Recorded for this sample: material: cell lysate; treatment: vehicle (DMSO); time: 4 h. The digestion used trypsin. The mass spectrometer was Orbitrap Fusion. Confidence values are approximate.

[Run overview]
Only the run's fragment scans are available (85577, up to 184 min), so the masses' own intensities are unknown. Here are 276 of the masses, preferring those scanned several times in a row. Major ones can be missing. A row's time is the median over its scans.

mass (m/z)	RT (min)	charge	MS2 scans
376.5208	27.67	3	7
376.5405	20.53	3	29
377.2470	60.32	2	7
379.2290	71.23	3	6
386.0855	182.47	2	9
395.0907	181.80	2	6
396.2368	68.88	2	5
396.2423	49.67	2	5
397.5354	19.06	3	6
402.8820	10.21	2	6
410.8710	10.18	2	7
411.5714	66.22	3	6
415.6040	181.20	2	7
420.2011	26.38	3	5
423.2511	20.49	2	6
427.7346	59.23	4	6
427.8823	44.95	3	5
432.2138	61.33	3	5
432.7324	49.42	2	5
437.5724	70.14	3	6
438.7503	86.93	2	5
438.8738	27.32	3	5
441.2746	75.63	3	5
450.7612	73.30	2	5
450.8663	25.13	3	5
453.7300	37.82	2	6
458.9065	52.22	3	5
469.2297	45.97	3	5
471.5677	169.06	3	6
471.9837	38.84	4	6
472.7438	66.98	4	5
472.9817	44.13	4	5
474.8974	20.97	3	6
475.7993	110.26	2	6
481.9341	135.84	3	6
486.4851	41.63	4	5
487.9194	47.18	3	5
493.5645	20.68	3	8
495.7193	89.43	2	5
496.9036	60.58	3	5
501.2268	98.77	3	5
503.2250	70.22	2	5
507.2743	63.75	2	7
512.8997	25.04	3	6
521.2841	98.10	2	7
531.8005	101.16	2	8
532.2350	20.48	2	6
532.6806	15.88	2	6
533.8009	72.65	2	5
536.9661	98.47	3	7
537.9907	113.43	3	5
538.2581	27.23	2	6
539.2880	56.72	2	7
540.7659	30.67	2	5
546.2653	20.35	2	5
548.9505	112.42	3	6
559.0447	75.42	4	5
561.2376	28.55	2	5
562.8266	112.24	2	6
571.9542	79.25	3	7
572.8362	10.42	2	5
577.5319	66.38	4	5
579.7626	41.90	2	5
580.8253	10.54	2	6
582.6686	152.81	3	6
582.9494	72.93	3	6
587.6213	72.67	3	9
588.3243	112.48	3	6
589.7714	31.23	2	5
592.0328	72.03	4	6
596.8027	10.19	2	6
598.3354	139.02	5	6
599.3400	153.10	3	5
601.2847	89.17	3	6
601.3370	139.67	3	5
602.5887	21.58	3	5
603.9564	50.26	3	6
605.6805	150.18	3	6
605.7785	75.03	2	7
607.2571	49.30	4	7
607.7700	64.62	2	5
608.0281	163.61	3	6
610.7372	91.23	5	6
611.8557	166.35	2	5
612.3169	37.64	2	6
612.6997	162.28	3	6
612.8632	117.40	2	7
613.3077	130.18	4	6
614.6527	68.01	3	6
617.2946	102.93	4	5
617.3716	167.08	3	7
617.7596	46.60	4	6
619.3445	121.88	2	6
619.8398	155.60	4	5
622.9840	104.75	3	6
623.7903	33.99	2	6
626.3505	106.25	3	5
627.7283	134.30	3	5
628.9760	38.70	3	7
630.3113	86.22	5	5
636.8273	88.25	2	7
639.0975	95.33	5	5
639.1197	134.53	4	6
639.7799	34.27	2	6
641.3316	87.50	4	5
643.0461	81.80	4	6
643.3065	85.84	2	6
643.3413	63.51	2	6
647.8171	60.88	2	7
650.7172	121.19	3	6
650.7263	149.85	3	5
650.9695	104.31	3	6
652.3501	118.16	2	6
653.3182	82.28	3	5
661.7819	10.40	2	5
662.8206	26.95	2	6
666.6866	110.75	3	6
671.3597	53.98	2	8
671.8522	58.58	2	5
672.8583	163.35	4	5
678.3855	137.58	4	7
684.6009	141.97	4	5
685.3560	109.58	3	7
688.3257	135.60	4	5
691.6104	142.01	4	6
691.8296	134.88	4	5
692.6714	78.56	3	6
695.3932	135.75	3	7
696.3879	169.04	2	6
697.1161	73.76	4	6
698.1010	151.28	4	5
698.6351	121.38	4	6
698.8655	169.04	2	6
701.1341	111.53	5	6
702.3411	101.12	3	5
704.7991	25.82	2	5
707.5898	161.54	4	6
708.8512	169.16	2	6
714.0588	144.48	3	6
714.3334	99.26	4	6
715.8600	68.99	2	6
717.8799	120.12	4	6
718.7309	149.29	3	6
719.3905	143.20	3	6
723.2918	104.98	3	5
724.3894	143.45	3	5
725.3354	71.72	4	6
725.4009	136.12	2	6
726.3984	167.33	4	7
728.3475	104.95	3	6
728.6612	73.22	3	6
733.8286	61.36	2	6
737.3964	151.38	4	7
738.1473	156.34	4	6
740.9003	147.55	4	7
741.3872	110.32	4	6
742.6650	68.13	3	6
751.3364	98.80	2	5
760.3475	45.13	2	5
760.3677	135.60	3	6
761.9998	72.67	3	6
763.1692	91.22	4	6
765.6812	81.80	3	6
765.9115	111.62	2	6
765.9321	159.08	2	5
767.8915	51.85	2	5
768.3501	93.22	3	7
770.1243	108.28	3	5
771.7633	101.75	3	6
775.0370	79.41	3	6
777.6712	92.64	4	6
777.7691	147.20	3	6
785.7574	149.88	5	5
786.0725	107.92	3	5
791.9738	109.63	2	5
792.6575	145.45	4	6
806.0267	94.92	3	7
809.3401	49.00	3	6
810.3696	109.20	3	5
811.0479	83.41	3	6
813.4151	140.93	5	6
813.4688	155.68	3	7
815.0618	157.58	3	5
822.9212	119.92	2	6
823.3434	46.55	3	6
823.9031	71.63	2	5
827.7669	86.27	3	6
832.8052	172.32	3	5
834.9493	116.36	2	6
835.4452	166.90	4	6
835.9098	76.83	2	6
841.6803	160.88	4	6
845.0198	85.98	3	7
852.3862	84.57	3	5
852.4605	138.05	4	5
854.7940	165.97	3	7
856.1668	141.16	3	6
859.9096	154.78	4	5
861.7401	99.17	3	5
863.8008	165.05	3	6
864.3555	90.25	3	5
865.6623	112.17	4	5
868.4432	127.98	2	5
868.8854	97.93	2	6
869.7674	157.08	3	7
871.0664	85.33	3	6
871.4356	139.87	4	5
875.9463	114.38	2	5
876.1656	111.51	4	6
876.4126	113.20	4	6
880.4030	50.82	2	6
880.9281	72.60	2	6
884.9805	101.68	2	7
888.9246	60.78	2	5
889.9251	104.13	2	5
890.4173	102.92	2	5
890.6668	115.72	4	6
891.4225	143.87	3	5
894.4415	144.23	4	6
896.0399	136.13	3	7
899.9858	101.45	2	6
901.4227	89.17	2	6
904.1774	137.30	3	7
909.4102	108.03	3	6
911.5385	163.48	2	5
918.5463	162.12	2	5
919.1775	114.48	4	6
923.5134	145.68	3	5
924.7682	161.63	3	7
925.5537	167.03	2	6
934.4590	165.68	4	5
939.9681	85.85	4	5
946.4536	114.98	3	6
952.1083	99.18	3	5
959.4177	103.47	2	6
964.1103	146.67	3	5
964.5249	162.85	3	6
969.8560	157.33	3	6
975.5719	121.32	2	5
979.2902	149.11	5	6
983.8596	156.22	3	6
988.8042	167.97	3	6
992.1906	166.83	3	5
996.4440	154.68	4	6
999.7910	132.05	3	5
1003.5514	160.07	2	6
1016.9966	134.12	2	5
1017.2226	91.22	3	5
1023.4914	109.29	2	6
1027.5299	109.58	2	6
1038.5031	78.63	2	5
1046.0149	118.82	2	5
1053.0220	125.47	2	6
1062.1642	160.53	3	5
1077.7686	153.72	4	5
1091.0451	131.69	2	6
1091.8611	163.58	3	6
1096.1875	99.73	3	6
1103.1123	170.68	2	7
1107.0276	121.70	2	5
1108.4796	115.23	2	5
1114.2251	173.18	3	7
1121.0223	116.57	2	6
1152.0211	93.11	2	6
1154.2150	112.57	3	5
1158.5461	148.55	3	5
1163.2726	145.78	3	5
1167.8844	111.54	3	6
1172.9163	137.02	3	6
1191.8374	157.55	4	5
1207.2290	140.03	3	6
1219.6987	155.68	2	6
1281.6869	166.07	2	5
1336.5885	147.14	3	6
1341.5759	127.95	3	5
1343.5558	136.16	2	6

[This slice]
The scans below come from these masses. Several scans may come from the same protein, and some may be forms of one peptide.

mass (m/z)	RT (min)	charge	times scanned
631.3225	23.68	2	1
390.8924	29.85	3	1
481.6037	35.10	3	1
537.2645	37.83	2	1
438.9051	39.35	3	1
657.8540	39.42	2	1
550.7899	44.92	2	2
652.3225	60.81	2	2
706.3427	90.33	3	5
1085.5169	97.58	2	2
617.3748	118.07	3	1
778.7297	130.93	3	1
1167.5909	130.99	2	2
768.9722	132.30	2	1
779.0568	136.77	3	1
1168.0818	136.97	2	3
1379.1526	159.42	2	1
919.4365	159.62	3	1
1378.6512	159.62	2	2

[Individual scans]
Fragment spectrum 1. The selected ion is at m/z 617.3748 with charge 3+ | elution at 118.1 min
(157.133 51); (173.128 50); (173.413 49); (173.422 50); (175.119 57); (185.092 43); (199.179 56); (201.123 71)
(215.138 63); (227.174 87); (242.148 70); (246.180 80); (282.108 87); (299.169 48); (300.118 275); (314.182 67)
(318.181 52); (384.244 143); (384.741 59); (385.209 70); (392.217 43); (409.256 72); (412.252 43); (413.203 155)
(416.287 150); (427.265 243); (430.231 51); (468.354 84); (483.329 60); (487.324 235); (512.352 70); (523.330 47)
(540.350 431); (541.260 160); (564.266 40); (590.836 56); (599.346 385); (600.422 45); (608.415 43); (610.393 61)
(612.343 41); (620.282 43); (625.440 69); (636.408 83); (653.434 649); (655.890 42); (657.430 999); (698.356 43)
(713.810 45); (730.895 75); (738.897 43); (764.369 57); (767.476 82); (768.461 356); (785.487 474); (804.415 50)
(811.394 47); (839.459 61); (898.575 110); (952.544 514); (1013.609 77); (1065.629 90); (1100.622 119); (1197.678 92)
Proposed peptides:
- ANKIIIPSDIQGIAGLVK - 99%
Source protein: SPFH domain-containing protein (WMQ36_21285, A0ABV1DCP3, Enterocloster hominis)
Labelled peaks:
internal PS 185.092
internal II-CO 199.179
internal II 227.174
internal IQ 242.148
y2 246.180
internal PSD-H2O 282.108
internal IQG 299.169
internal PSD 300.118
b3 314.182
b4-H2O 409.256
internal IQGI 412.252
internal IPSD 413.203
y4 416.287
b4 427.265
internal KIII 468.354
y5 487.324
a5 512.352
b5-NH3 523.330
b5 540.350
internal PSDIQ 541.260
y12-NH3^2+ 590.836
y12^2+ 599.346
a6 625.440
b6-NH3 636.408
b6 653.434
y13^2+ 655.890
y7 657.430
y8-NH3 768.461
y8 785.487
y9 898.575
b9 952.544
y10 1013.609
b10 1065.629
y11 1100.622
y12 1197.678

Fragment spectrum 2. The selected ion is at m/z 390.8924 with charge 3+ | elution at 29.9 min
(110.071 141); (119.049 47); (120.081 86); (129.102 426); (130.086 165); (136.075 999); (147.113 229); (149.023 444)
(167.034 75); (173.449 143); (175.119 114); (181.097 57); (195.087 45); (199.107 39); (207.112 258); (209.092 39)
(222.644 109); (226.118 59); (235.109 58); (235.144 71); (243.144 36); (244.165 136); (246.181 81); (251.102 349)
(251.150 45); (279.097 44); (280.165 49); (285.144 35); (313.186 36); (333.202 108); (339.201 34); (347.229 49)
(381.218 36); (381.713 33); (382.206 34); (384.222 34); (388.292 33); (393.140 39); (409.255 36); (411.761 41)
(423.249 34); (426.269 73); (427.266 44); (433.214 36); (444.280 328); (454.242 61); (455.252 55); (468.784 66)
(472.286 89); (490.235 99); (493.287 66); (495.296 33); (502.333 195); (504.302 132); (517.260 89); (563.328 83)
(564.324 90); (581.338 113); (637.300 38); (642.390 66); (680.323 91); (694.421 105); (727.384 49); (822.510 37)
Proposed peptides:
- YANKIHPTVK - 99%
Source protein: ABC transporter substrate-binding protein (ABID13_004169, A0A3E2VQC3, Enterocloster citroniae)
Labelled peaks:
immonium H 110.071
y1-H2O 129.102
y1-NH3 130.086
immonium Y 136.075
y1 147.113
internal PT-H2O 181.097
internal PT 199.107
a2 207.112
y4^2+ 222.644
b2 235.109
internal NK 243.144
y2 246.181
internal IH 251.150
y6-NH3^2+ 339.201
y3 347.229
y7^2+ 411.761
y4-H2O 426.269
internal ANKI 427.266
y4 444.280
b8-H2O^2+ 454.242
y8^2+ 468.784
internal NKIH 493.287
y9-H2O^2+ 495.296
y9^2+ 504.302
y5-H2O 563.328
y5 581.338
y6 694.421
b6 727.384
y7 822.510

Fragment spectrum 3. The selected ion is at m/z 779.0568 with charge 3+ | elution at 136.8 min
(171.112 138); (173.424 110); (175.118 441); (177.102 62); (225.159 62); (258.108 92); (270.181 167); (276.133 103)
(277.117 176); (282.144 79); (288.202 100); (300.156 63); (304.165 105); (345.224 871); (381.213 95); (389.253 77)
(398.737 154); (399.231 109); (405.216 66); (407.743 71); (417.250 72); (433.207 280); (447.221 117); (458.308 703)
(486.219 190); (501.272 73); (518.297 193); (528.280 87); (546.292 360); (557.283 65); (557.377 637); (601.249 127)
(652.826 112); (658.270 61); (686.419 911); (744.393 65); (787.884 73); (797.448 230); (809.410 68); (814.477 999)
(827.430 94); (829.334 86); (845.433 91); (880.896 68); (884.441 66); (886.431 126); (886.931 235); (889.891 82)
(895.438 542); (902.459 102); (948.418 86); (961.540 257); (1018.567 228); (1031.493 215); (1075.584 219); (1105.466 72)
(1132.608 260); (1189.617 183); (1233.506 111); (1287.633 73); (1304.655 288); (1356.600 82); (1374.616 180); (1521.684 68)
Proposed peptides:
- IGVFEPTTGEN(+0.98)GGGGFQEVLGIR - 98%
Source protein: ABC transporter substrate-binding protein (ABID13_004169, A0A3E2VQC3, Enterocloster citroniae)
Labelled peaks:
b2 171.112
y1 175.118
internal QE 258.108
b3 270.181
internal FQ 276.133
internal FE 277.117
internal PTT-H2O 282.144
y2 288.202
internal PTT 300.156
internal GVF 304.165
y3 345.224
a4 389.253
y7-H2O^2+ 398.737
y7-NH3^2+ 399.231
y7^2+ 407.743
b4 417.250
internal GVFE 433.207
y4 458.308
internal PTTGE 486.219
y9-NH3^2+ 501.272
a5 518.297
b5-H2O 528.280
b5 546.292
y5 557.377
internal PTTGEN(+0.98) 601.249
y13^2+ 652.826
y6 686.419
b7 744.393
y7-NH3 797.448
y7 814.477
b8-H2O 827.430
b8 845.433
b9-H2O 884.441
y18-H2O^2+ 886.431
y18-NH3^2+ 886.931
y18^2+ 895.438
b9 902.459
y8 961.540
y9 1018.567
b10 1031.493
y10 1075.584
y11 1132.608
y12 1189.617
y13-NH3 1287.633
y13 1304.655
b15-H2O 1356.600
b15 1374.616
b16 1521.684

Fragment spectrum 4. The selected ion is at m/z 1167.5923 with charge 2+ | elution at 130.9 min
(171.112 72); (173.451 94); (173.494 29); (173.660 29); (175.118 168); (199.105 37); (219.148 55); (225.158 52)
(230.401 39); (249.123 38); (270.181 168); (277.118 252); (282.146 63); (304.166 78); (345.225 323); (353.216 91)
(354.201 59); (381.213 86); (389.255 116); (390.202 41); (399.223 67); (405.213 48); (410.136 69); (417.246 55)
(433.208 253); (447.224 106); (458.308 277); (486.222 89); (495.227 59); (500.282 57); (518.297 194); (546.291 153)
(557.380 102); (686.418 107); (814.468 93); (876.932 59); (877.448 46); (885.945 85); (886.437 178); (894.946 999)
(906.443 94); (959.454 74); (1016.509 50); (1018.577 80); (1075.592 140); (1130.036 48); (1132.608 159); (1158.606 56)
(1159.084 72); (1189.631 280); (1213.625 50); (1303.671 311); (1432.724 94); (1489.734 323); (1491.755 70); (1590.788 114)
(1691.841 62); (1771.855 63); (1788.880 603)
Relative to scan 3, the neutral mass is about 0.98 Da lighter. Shared peaks include scan 3's y4, y5, y6, y7, y9, y10, y11 and y12. Moved by the same mass, divided by the ion's charge: scan 3's y13 to 1303.671, y18^2+ to 894.946.
Proposed peptides:
- IGVFEPTTGENGGGGFQEVLGIR - 99%
Source protein: ABC transporter substrate-binding protein (ABID13_004169, A0A3E2VQC3, Enterocloster citroniae)
Labelled peaks:
b2 171.112
y1 175.118
internal PT 199.105
internal FE-CO 249.123
b3 270.181
internal FE 277.118
internal GVF 304.166
y3 345.225
a4 389.255
internal EVLG 399.223
b4 417.246
internal GVFE 433.208
y4 458.308
internal PTTGE 486.222
a5 518.297
b5 546.291
y5 557.380
y6 686.418
y7 814.468
y18-H2O^2+ 885.945
y18-NH3^2+ 886.437
y18^2+ 894.946
y9 1018.577
y10 1075.592
y11 1132.608
parent-NH3^2+ 1159.084
y12 1189.631
y13 1303.671
y14 1432.724
y15 1489.734
y16 1590.788
y17 1691.841
y18-NH3 1771.855
y18 1788.880

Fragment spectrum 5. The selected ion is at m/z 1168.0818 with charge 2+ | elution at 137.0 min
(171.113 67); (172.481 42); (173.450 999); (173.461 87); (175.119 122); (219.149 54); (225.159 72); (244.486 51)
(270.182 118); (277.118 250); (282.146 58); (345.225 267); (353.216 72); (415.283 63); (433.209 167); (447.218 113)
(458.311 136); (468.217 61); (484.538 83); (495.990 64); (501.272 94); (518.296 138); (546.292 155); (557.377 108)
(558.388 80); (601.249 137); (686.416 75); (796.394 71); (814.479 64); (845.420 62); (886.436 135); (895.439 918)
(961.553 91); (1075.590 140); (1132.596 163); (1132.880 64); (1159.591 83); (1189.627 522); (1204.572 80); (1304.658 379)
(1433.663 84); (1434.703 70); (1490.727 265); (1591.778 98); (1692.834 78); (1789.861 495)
The same neutral mass as scan 3, at another charge and at about the same time. Recurring here: that scan's y6, y7, y8, y10, y11, y12, y13 and y18^2+.
Proposed peptides:
- IGVFEPTTGEN(+0.98)GGGGFQEVLGIR - 99%
Source protein: ABC transporter substrate-binding protein (ABID13_004169, A0A3E2VQC3, Enterocloster citroniae)
Labelled peaks:
b2 171.113
y1 175.119
b3 270.182
internal FE 277.118
y3 345.225
internal GVFE 433.209
y4 458.311
a5 518.296
b5 546.292
y5 557.377
internal PTTGEN(+0.98) 601.249
y6 686.416
y16^2+ 796.394
y7 814.479
y18-H2O^2+ 886.436
y18^2+ 895.439
y8 961.553
y10 1075.590
y11 1132.596
y12 1189.627
y13 1304.658
y15 1490.727
y16 1591.778
y17 1692.834
y18 1789.861

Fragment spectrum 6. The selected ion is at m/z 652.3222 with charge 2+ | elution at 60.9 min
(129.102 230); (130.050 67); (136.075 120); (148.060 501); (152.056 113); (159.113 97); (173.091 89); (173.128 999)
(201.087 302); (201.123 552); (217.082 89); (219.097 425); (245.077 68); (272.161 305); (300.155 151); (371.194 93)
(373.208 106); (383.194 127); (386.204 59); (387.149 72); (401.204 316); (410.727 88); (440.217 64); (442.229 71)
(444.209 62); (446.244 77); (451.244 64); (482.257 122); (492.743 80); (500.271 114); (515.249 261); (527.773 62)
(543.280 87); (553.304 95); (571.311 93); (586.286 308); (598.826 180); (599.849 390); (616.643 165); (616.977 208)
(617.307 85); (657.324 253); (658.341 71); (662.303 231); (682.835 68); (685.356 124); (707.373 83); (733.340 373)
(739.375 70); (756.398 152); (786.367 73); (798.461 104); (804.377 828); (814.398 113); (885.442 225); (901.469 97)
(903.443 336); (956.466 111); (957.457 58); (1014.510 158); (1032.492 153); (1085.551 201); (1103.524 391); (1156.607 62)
Proposed peptides:
- SIAEVAAKDEAAE - 99%
Source protein: SPFH domain-containing protein (WMQ36_21285, A0ABV1DCP3, Enterocloster hominis)
Labelled peaks:
y1-H2O 130.050
y1 148.060
a2 173.128
y2-H2O 201.087
b2 201.123
internal DE-CO 217.082
y2 219.097
internal DE 245.077
b3 272.161
internal AEV 300.155
internal AEVA 371.194
a4 373.208
b4-H2O 383.194
internal AAKD 386.204
internal DEAA 387.149
b4 401.204
internal AKDE 444.209
b5-H2O 482.257
b5 500.271
b11^2+ 543.280
b6-H2O 553.304
b6 571.311
y6 662.303
y7 733.340
y8-H2O 786.367
y8 804.377
y9-H2O 885.442
y9 903.443
b10 1014.510
y10 1032.492
b11 1085.551
y11 1103.524
b12 1156.607

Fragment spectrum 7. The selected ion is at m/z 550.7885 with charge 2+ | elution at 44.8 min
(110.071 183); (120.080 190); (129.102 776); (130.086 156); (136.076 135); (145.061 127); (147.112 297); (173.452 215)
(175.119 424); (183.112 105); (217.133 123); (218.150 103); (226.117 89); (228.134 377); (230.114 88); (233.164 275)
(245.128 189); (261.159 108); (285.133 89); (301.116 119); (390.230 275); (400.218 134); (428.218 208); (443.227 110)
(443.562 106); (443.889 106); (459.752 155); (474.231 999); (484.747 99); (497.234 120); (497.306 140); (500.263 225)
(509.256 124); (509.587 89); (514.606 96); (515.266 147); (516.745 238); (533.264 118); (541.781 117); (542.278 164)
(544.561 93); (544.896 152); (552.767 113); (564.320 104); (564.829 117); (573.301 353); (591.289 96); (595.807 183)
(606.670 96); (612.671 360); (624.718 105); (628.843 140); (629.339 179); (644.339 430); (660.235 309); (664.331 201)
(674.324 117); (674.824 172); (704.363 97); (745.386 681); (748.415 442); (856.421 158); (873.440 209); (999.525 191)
Proposed peptides:
- GAVQTAVPSDR - 98%
Source protein: Spore coat protein CotS (ABID13_002389, A0AA41FJT2, Enterocloster citroniae)
Labelled peaks:
y1 175.119
b3 228.134
internal AVQT 400.218
y8-H2O^2+ 428.218
y4 474.231
parent-H2O^2+ 541.781
parent-NH3^2+ 542.278
y5 573.301
y6 644.339
y7 745.386
y8-NH3 856.421
y8 873.440

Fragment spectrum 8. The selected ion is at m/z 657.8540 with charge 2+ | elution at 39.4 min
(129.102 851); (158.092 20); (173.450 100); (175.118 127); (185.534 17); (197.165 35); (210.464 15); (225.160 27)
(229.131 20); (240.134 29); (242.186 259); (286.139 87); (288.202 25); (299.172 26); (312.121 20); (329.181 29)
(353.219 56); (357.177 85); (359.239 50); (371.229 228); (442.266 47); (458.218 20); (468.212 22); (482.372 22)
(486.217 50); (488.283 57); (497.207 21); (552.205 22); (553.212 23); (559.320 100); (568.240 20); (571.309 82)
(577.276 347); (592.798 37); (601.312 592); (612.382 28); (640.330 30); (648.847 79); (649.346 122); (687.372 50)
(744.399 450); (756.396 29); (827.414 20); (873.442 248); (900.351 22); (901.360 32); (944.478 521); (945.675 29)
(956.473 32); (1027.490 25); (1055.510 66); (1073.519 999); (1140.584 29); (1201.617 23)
Proposed peptides:
- IKEAEGQAEAIR - 99%
Source protein: SPFH domain-containing protein (WMQ36_21285, A0ABV1DCP3, Enterocloster hominis)
Labelled peaks:
y1-NH3 158.092
y1 175.118
b2-NH3 225.160
b2 242.186
y2 288.202
internal KEA 329.181
b3-H2O 353.219
y3 359.239
b3 371.229
b4 442.266
y4 488.283
y5 559.320
b5 571.309
y11-NH3^2+ 592.798
y11^2+ 601.312
parent-H2O^2+ 648.847
parent-NH3^2+ 649.346
y6 687.372
y7 744.399
b7 756.396
b8 827.414
y8 873.442
y9 944.478
b9 956.473
b10 1027.490
y10-H2O 1055.510
y10 1073.519
b11 1140.584
y11 1201.617

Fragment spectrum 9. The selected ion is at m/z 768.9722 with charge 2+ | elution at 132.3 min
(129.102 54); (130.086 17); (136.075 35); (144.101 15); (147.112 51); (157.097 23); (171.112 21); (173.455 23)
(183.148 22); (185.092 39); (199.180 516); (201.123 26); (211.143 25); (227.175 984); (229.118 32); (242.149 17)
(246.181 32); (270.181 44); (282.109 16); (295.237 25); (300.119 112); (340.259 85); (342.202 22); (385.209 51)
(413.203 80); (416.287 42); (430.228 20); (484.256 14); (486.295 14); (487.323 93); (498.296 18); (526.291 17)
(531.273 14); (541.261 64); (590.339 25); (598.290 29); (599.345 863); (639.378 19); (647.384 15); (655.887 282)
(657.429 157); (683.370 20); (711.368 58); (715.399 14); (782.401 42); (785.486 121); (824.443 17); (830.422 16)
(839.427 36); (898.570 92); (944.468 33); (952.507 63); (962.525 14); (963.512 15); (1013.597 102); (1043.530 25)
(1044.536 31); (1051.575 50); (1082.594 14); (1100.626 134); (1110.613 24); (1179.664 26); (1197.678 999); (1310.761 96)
Relative to scan 1, this peptide measures about 313.17 Da lighter. The peaks in common include scan 1's y7, y8, y9, y10, y11, y12, y12^2+ and y13^2+. Shifted by that mass: that scan's b5 to 227.175 (b2 here), b6 to 340.259 (b3 here).
Proposed peptides:
- IIIPSDIQGIAGLVK - 99%
Source protein: SPFH domain-containing protein (WMQ36_21285, A0ABV1DCP3, Enterocloster hominis)
Labelled peaks:
y1-H2O 129.102
y1-NH3 130.086
y1 147.112
internal PS-CO 157.097
internal GI 171.112
internal IP-CO 183.148
internal PS 185.092
a2 199.180
internal DI-CO 201.123
internal IP 211.143
b2 227.175
internal DI 229.118
internal IQ 242.149
y2 246.181
internal GLV 270.181
internal PSD-H2O 282.109
internal PSD 300.119
b3 340.259
internal IPSD 413.203
y4 416.287
y5 487.323
y10-H2O^2+ 498.296
internal PSDIQ 541.261
y12-H2O^2+ 590.339
y12^2+ 599.345
y13^2+ 655.887
y7 657.429
y8 785.486
y9 898.570
y10 1013.597
y11 1100.626
y12-H2O 1179.664
y12 1197.678
y13 1310.761

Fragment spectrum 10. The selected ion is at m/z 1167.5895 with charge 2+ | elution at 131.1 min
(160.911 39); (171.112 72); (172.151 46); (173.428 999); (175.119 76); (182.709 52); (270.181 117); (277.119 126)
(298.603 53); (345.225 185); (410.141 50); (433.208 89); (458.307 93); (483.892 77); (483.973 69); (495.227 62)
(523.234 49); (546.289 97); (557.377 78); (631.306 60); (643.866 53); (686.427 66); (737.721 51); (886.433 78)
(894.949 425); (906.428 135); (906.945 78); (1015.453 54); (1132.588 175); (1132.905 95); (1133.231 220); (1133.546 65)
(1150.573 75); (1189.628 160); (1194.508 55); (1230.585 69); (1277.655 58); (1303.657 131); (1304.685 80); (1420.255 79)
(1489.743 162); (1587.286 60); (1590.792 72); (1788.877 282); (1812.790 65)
Same precursor as scan 4 and at about the same time. Shared peaks include that scan's y5, y6, y12, y13, y15, y16, y18 and y18^2+.
Proposed peptides:
- IGVFEPTTGENGGGGFQEVLGIR - 99%
Source protein: ABC transporter substrate-binding protein (ABID13_004169, A0A3E2VQC3, Enterocloster citroniae)
Labelled peaks:
b2 171.112
y1 175.119
b3 270.181
y3 345.225
internal GVFE 433.208
y4 458.307
b5 546.289
y5 557.377
y6 686.427
y18-NH3^2+ 886.433
y18^2+ 894.949
y12 1189.628
y13 1303.657
y15 1489.743
y16 1590.792
y18 1788.877

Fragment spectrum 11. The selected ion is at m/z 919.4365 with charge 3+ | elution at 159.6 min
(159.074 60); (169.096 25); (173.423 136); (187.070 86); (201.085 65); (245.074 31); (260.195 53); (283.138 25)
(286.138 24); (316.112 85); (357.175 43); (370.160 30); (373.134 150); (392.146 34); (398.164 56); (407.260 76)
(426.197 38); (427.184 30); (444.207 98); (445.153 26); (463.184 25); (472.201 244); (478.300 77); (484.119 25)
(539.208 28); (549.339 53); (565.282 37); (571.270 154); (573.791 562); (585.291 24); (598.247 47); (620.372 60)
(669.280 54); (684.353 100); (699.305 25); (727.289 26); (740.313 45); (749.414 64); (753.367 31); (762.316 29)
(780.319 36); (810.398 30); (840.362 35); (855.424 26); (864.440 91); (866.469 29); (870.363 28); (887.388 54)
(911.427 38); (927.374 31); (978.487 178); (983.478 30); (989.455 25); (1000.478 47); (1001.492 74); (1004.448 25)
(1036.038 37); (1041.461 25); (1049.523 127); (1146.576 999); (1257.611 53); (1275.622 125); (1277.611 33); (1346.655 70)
Proposed peptides:
- DAEGVVLSTFFDEAEPANDEAAAFIK - 99%
Source protein: a variant or close relative of ABC transporter substrate-binding protein (ABID13_004169, A0A3E2VQC3, Enterocloster citroniae)
Labelled peaks:
a2 159.074
internal PA 169.096
b2 187.070
internal AE 201.085
internal DE 245.074
y2 260.195
internal PAN 283.138
internal EGV 286.138
b3 316.112
internal AEGV 357.175
b4 373.134
internal FDE 392.146
internal PAND 398.164
y3 407.260
internal EAEP 427.184
a5 444.207
internal DEAE 445.153
b5 472.201
y4 478.300
internal FFDE 539.208
y5 549.339
y11-NH3^2+ 565.282
b6 571.270
y11^2+ 573.791
internal PANDEA 598.247
y6 620.372
b7 684.353
y7 749.414
b8-H2O 753.367
y8 864.440
y9 978.487
b10-H2O 1001.492
y10 1049.523
y11 1146.576
y12-H2O 1257.611
y12 1275.622
y13 1346.655

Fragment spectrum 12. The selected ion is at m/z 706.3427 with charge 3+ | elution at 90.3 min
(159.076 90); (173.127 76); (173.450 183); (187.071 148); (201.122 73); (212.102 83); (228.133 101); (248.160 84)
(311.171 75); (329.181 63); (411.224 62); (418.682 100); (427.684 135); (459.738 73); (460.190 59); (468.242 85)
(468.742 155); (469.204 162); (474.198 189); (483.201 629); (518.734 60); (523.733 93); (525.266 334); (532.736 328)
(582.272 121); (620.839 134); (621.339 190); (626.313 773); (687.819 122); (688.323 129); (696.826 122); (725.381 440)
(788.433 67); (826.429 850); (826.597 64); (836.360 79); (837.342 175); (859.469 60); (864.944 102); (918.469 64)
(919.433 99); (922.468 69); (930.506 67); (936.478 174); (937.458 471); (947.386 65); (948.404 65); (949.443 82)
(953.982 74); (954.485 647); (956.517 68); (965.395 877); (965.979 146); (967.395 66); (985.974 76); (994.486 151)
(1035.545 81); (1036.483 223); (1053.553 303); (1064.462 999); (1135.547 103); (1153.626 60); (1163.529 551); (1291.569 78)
Proposed peptides: unassigned

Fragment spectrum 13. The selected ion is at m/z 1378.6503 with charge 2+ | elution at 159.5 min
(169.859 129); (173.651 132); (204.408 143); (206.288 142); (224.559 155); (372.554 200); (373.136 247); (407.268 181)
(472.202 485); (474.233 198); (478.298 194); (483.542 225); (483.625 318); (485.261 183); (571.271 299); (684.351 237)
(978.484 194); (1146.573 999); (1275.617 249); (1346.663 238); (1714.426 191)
Same neutral mass as scan 11, at another charge and at about the same time. The peaks in common include scan 11's b6, b7, y3, y4, y9, y11, y12 and y13.
Proposed peptides:
- DAEGVVLSTFFDEAEPANDEAAAFIK - 90%
Source protein: a variant or close relative of ABC transporter substrate-binding protein (ABID13_004169, A0A3E2VQC3, Enterocloster citroniae)
Labelled peaks:
b4 373.136
y3 407.268
b5 472.202
y4 478.298
b6 571.271
b7 684.351
y9 978.484
y11 1146.573
y12 1275.617
y13 1346.663

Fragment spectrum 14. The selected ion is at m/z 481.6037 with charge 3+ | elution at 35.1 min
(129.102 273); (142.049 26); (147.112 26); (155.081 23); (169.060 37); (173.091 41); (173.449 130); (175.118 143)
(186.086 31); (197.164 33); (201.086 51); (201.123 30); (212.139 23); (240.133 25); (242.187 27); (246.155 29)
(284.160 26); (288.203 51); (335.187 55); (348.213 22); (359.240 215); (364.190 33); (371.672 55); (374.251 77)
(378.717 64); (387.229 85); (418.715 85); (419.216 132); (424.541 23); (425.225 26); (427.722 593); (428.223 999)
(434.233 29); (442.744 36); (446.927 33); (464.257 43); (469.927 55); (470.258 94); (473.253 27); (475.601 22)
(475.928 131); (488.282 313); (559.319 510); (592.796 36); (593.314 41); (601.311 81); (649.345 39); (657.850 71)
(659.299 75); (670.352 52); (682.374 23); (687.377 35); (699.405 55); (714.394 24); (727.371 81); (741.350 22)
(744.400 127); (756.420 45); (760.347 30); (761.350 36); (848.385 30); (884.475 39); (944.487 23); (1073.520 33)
Relative to scan 8, this peptide measures about 128.10 Da heavier. Recurring here: that scan's y3, y4, y5, y6, y7, y9, y10 and y11^2+. Moved by the same mass: that scan's b5 to 699.405 (b6 here), b7 to 884.475 (b8 here).
Proposed peptides:
- KIKEAEGQAEAIR - 99%
Source protein: SPFH domain-containing protein (WMQ36_21285, A0ABV1DCP3, Enterocloster hominis)
Labelled peaks:
internal EA-CO 173.091
y1 175.118
internal GQ 186.086
internal EA 201.086
b2 242.187
y2 288.203
y6-H2O^2+ 335.187
y3 359.240
y7-NH3^2+ 364.190
b7^2+ 378.717
y8-H2O^2+ 428.223
b8-NH3^2+ 434.233
b8^2+ 442.744
parent-H2O^3+ 475.601
parent-NH3^3+ 475.928
y4 488.282
y5 559.319
y11-NH3^2+ 592.796
y11^2+ 601.311
y12-NH3^2+ 649.345
y12^2+ 657.850
y6-NH3 670.352
b6-NH3 682.374
y6 687.377
b6 699.405
y7-NH3 727.371
y7 744.400
b7 756.420
b8 884.475
y9 944.487
y10 1073.520

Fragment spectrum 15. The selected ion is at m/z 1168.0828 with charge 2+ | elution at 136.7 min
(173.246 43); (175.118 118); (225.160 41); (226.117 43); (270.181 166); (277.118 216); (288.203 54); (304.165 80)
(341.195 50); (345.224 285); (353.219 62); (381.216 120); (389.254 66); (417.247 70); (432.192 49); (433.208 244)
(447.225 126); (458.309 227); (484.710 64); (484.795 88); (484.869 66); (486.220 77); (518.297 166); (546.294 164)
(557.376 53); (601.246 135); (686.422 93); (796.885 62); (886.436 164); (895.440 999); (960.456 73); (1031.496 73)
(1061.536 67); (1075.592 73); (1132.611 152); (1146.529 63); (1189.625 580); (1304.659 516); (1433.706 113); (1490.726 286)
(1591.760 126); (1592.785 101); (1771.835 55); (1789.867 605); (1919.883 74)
The same precursor as scan 5 and at about the same time. Recurring here: that scan's y10, y11, y12, y13, y15, y16, y18 and y18^2+.
Proposed peptides:
- IGVFEPTTGEN(+0.98)GGGGFQEVLGIR - 99%
Source protein: ABC transporter substrate-binding protein (ABID13_004169, A0A3E2VQC3, Enterocloster citroniae)
Labelled peaks:
y1 175.118
b3 270.181
internal FE 277.118
y2 288.203
internal GVF 304.165
y3 345.224
a4 389.254
b4 417.247
internal GVFE 433.208
y4 458.309
internal PTTGE 486.220
a5 518.297
b5 546.294
y5 557.376
internal PTTGEN(+0.98) 601.246
y6 686.422
y18-H2O^2+ 886.436
y18^2+ 895.440
b10 1031.496
y10 1075.592
y11 1132.611
b11 1146.529
y12 1189.625
y13 1304.659
y14 1433.706
y15 1490.726
y16 1591.760
y18 1789.867

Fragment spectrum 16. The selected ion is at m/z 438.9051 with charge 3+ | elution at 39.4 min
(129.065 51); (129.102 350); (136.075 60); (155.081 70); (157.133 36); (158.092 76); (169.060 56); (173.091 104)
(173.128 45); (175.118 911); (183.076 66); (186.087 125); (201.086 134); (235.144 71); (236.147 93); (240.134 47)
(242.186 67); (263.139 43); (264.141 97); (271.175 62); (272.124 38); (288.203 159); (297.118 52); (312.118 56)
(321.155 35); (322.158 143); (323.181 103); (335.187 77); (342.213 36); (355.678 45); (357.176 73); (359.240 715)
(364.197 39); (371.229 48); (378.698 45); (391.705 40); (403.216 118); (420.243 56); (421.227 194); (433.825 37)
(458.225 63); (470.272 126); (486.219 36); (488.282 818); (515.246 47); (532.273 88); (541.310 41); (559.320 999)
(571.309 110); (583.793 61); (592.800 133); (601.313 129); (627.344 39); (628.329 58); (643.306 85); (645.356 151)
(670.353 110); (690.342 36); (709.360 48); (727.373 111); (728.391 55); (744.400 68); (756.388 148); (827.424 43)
Same neutral mass as scan 8, at another charge and at about the same time. The peaks in common include that scan's b8, y1, y2, y3, y4, y5, y7 and y11^2+.
Proposed peptides:
- IKEAEGQAEAIR - 99%
Source protein: SPFH domain-containing protein (WMQ36_21285, A0ABV1DCP3, Enterocloster hominis)
Labelled peaks:
y1-NH3 158.092
internal EA-CO 173.091
y1 175.118
internal EA-H2O 183.076
internal GQ 186.087
internal EA 201.086
b2 242.186
y2-NH3 271.175
internal AEA 272.124
y2 288.203
y6-H2O^2+ 335.187
y3-NH3 342.213
y3 359.240
b3 371.229
b7^2+ 378.698
internal KEAE 458.225
y4-H2O 470.272
y4 488.282
y5-H2O 541.310
y5 559.320
b5 571.309
y11-NH3^2+ 592.800
y11^2+ 601.313
b6 628.329
y6-NH3 670.353
y7-NH3 727.373
a7 728.391
y7 744.400
b7 756.388
b8 827.424

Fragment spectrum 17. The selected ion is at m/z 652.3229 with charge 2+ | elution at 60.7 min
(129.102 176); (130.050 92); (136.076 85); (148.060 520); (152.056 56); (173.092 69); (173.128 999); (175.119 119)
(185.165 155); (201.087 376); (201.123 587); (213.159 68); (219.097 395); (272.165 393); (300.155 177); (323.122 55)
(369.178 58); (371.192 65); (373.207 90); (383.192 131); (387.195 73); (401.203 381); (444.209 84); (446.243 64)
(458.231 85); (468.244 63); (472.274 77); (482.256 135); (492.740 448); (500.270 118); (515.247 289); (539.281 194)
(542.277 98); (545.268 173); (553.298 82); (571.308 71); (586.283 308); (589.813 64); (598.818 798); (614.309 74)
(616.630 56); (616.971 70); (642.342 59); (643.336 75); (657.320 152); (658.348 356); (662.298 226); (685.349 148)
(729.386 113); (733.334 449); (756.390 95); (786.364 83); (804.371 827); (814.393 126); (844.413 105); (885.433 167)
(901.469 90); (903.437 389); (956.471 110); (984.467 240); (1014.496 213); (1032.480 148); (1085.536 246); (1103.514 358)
Same precursor as scan 6 and at about the same time. Shared peaks include that scan's y1, y2, y6, y7, y8, y9, y10 and y11.
Proposed peptides:
- SIAEVAAKDEAAE - 99%
Source protein: SPFH domain-containing protein (WMQ36_21285, A0ABV1DCP3, Enterocloster hominis)
Labelled peaks:
y1-H2O 130.050
y1 148.060
a2 173.128
y2-H2O 201.087
b2 201.123
y2 219.097
internal AEV 300.155
internal AEVA 371.192
a4 373.207
b4-H2O 383.192
b4 401.203
internal AKDE 444.209
a5 472.274
b5-H2O 482.256
b5 500.270
b6-H2O 553.298
b6 571.308
b7 642.342
y6 662.298
y7 733.334
y8-H2O 786.364
y8 804.371
y9-H2O 885.433
y9 903.437
y10 1032.480
b11 1085.536
y11 1103.514

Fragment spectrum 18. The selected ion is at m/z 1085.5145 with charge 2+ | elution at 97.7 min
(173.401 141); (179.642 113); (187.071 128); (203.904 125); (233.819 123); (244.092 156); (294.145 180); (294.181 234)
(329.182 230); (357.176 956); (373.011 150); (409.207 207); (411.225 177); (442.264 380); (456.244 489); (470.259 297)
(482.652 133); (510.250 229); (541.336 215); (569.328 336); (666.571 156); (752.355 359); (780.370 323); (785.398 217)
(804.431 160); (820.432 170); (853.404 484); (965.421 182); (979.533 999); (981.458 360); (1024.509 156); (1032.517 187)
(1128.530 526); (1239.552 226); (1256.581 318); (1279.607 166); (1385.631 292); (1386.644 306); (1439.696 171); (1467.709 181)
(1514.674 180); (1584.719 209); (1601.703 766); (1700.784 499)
Proposed peptides:
- LGGEIVSEEQFQTNQTDFK - 99%
Source protein: a variant or close relative of ABC transporter substrate-binding protein (ABID13_004169, A0A3E2VQC3, Enterocloster citroniae)
Labelled peaks:
internal GE 187.071
internal GGE 244.092
y2 294.181
a4 329.182
b4 357.176
y3 409.207
a5 442.264
b5 470.259
y4 510.250
a6 541.336
b6 569.328
y6 752.355
b8 785.398
y7 853.404
y8 981.458
y9 1128.530
y10-NH3 1239.552
y10 1256.581
y11 1385.631
y11 isotope 1386.644
y12 1514.674
y13 1601.703
y14 1700.784

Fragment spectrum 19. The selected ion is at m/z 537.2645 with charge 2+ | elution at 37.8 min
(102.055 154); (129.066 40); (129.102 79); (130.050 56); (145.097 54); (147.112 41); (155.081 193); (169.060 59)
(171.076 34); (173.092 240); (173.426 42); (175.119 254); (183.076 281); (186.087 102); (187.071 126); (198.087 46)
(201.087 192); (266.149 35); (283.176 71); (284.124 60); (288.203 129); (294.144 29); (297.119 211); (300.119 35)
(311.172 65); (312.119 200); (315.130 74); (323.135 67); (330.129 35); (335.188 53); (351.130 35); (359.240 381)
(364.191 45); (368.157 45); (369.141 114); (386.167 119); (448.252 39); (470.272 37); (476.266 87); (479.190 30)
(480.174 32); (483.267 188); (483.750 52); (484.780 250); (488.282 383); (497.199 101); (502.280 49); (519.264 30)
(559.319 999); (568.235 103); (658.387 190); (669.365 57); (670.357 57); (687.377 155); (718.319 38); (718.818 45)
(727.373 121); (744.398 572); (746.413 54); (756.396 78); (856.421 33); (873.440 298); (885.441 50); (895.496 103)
Relative to scan 8, this peptide measures about 241.18 Da lighter. The peaks in common include that scan's y1, y2, y3, y4, y5, y6, y7 and y8. Shifted by that mass: scan 8's b4 to 201.087 (b2 here), b5 to 330.129 (b3 here).
Proposed peptides:
- EAEGQAEAIR - 99%
Source protein: SPFH domain-containing protein (WMQ36_21285, A0ABV1DCP3, Enterocloster hominis)
Labelled peaks:
a1 102.055
internal EG-H2O 169.060
a2 173.092
y1 175.119
b2-H2O 183.076
internal GQ 186.087
internal EG 187.071
b2 201.087
y2 288.203
internal EGQ-H2O 297.119
b3-H2O 312.119
internal EGQ 315.130
b3 330.129
y6-H2O^2+ 335.188
y3 359.240
y7-NH3^2+ 364.191
b4-H2O 369.141
internal AEGQ 386.167
y4-H2O 470.272
y4 488.282
b5-H2O 497.199
y5 559.319
b6-H2O 568.235
y6-H2O 669.365
y6-NH3 670.357
y6 687.377
y7-NH3 727.373
y7 744.398
y8-NH3 856.421
y8 873.440

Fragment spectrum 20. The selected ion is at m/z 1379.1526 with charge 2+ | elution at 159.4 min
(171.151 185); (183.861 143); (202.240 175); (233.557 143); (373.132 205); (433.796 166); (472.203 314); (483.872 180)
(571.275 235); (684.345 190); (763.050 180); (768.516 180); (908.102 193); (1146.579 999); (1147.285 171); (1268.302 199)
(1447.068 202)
Proposed peptides:
- DAEGVVLSTFFDEAEPANDEAAAFIK isolated at M+1 - 60%
Source protein: a variant or close relative of ABC transporter substrate-binding protein (ABID13_004169, A0A3E2VQC3, Enterocloster citroniae), if the peptide is right
Labelled peaks:
b4 373.132
b5 472.203
b6 571.275
b7 684.345
y11 1146.579

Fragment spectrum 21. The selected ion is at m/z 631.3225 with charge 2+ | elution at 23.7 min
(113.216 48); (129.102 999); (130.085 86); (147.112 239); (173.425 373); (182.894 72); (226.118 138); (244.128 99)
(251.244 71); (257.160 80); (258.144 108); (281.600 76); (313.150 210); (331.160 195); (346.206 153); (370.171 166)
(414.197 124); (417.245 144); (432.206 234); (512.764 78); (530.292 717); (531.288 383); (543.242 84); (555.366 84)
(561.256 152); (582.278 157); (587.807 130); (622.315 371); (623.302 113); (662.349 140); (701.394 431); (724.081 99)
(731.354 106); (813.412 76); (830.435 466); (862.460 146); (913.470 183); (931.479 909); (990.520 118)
Proposed peptides:
- SDKTEAVNAAQK - 99%
Source protein: ABC transporter substrate-binding protein (ABID13_004169, A0A3E2VQC3, Enterocloster citroniae)
Labelled peaks:
y1-H2O 129.102
y1-NH3 130.085
y1 147.112
internal DK 244.128
y2-H2O 257.160
y2-NH3 258.144
b3-H2O 313.150
b3 331.160
y3 346.206
b4-H2O 414.197
y4 417.245
b4 432.206
y10^2+ 530.292
y5 531.288
b5-H2O 543.242
b5 561.256
y11^2+ 587.807
parent-H2O^2+ 622.315
y7 701.394
b7 731.354
y8-NH3 813.412
y8 830.435
y9-H2O 913.470
y9 931.479

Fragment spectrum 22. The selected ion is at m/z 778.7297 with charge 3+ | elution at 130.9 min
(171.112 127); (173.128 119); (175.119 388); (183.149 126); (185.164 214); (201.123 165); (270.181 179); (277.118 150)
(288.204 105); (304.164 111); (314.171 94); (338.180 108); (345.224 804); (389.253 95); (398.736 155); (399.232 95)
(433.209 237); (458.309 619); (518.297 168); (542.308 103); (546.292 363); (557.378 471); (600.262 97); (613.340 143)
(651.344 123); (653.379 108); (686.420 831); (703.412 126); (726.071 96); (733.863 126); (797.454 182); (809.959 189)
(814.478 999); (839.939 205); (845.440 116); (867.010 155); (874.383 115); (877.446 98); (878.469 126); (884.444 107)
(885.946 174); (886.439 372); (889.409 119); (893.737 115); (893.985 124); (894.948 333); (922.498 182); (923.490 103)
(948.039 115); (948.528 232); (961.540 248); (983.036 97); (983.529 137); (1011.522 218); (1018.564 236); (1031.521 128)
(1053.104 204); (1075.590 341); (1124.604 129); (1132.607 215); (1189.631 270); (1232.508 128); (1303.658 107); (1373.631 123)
Same neutral mass as scan 4, at another charge and at about the same time. The peaks in common include that scan's y5, y6, y7, y9, y10, y11, y12 and y18^2+.
Proposed peptides:
- IGVFEPTTGENGGGGFQEVLGIR - 99%
Source protein: ABC transporter substrate-binding protein (ABID13_004169, A0A3E2VQC3, Enterocloster citroniae)
Labelled peaks:
b2 171.112
y1 175.119
b3 270.181
internal FE 277.118
y2 288.204
internal GVF 304.164
y3 345.224
y7-H2O^2+ 398.736
internal GVFE 433.209
y4 458.309
a5 518.297
b5 546.292
y5 557.378
internal PTTGEN 600.262
y6 686.420
y7-NH3 797.454
y7 814.478
b8 845.440
b9-H2O 884.444
y18-H2O^2+ 885.946
y18-NH3^2+ 886.439
y18^2+ 894.948
y8 961.540
y9 1018.564
y10 1075.590
y11 1132.607
y12 1189.631
b15 1373.631

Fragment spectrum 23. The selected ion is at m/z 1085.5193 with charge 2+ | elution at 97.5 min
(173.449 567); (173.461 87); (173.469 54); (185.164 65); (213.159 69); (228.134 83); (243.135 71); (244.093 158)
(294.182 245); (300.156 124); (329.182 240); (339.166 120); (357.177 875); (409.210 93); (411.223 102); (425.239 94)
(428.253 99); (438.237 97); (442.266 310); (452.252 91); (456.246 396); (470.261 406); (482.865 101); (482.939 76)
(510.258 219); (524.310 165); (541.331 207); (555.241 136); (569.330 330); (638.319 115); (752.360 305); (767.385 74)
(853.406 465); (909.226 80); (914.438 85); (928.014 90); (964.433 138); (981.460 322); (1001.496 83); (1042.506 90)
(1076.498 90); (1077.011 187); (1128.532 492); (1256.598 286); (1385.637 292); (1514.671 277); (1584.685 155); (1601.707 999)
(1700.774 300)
Same precursor as scan 18 and at about the same time. Shared peaks include scan 18's y7, y8, y9, y10, y11, y12, y13 and y14.
Proposed peptides:
- LGGEIVSEEQFQTNQTDFK - 99%
Source protein: a variant or close relative of ABC transporter substrate-binding protein (ABID13_004169, A0A3E2VQC3, Enterocloster citroniae)
Labelled peaks:
internal IV-CO 185.164
internal IV 213.159
b3 228.134
internal EI 243.135
internal GGE 244.093
y2 294.182
internal GEI 300.156
a4 329.182
b4-H2O 339.166
b4 357.177
y3 409.210
a5 442.266
b5-H2O 452.252
b5 470.261
y4 510.258
b6 569.330
y5 638.319
y6 752.360
b8-H2O 767.385
y7 853.406
b9 914.438
y8-NH3 964.433
y8 981.460
b10 1042.506
parent-NH3^2+ 1077.011
y9 1128.532
y10 1256.598
y11 1385.637
y12 1514.671
y13-NH3 1584.685
y13 1601.707
y14 1700.774

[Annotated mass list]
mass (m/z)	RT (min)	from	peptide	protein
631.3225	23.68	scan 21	SDKTEAVNAAQK	ABC transporter substrate-binding protein (A0A3E2VQC3)
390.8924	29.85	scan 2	YANKIHPTVK	ABC transporter substrate-binding protein (A0A3E2VQC3)
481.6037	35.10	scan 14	KIKEAEGQAEAIR	SPFH domain-containing protein (A0ABV1DCP3)
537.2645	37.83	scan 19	EAEGQAEAIR	SPFH domain-containing protein (A0ABV1DCP3)
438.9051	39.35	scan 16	IKEAEGQAEAIR	SPFH domain-containing protein (A0ABV1DCP3)
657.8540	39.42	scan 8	IKEAEGQAEAIR	SPFH domain-containing protein (A0ABV1DCP3)
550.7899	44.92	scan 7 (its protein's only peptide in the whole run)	GAVQTAVPSDR	Spore coat protein CotS (A0AA41FJT2) (rests on one peptide)
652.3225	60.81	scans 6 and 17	SIAEVAAKDEAAE	SPFH domain-containing protein (A0ABV1DCP3)
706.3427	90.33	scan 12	unknown	-
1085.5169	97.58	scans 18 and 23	LGGEIVSEEQFQTNQTDFK	a variant or close relative of ABC transporter substrate-binding protein (A0A3E2VQC3)
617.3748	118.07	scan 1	ANKIIIPSDIQGIAGLVK	SPFH domain-containing protein (A0ABV1DCP3)
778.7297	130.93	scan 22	IGVFEPTTGENGGGGFQEVLGIR	ABC transporter substrate-binding protein (A0A3E2VQC3)
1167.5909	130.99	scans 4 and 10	IGVFEPTTGENGGGGFQEVLGIR	ABC transporter substrate-binding protein (A0A3E2VQC3)
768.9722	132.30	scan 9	IIIPSDIQGIAGLVK	SPFH domain-containing protein (A0ABV1DCP3)
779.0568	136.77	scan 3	IGVFEPTTGEN(+0.98)GGGGFQEVLGIR	ABC transporter substrate-binding protein (A0A3E2VQC3)
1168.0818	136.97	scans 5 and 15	IGVFEPTTGEN(+0.98)GGGGFQEVLGIR	ABC transporter substrate-binding protein (A0A3E2VQC3)
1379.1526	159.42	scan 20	DAEGVVLSTFFDEAEPANDEAAAFIK isolated at M+1 (uncertain)	a variant or close relative of ABC transporter substrate-binding protein (A0A3E2VQC3), if the peptide is right
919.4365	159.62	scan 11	DAEGVVLSTFFDEAEPANDEAAAFIK	a variant or close relative of ABC transporter substrate-binding protein (A0A3E2VQC3)
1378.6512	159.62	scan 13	DAEGVVLSTFFDEAEPANDEAAAFIK	a variant or close relative of ABC transporter substrate-binding protein (A0A3E2VQC3)

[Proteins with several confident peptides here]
- Scans 1, 6, 8, 9, 14, 16, 17 and 19: 6 peptides of SPFH domain-containing protein (WMQ36_21285, A0ABV1DCP3, Enterocloster hominis). These scans cover residues 235-247 and 286-316 of its 316 residues.
- Scans 2, 3, 4, 5, 10, 11, 13, 15, 18, 21, 22 and 23: 5 peptides of ABC transporter substrate-binding protein (ABID13_004169, A0A3E2VQC3, Enterocloster citroniae) or of its close relatives. Scan 20 may belong here too.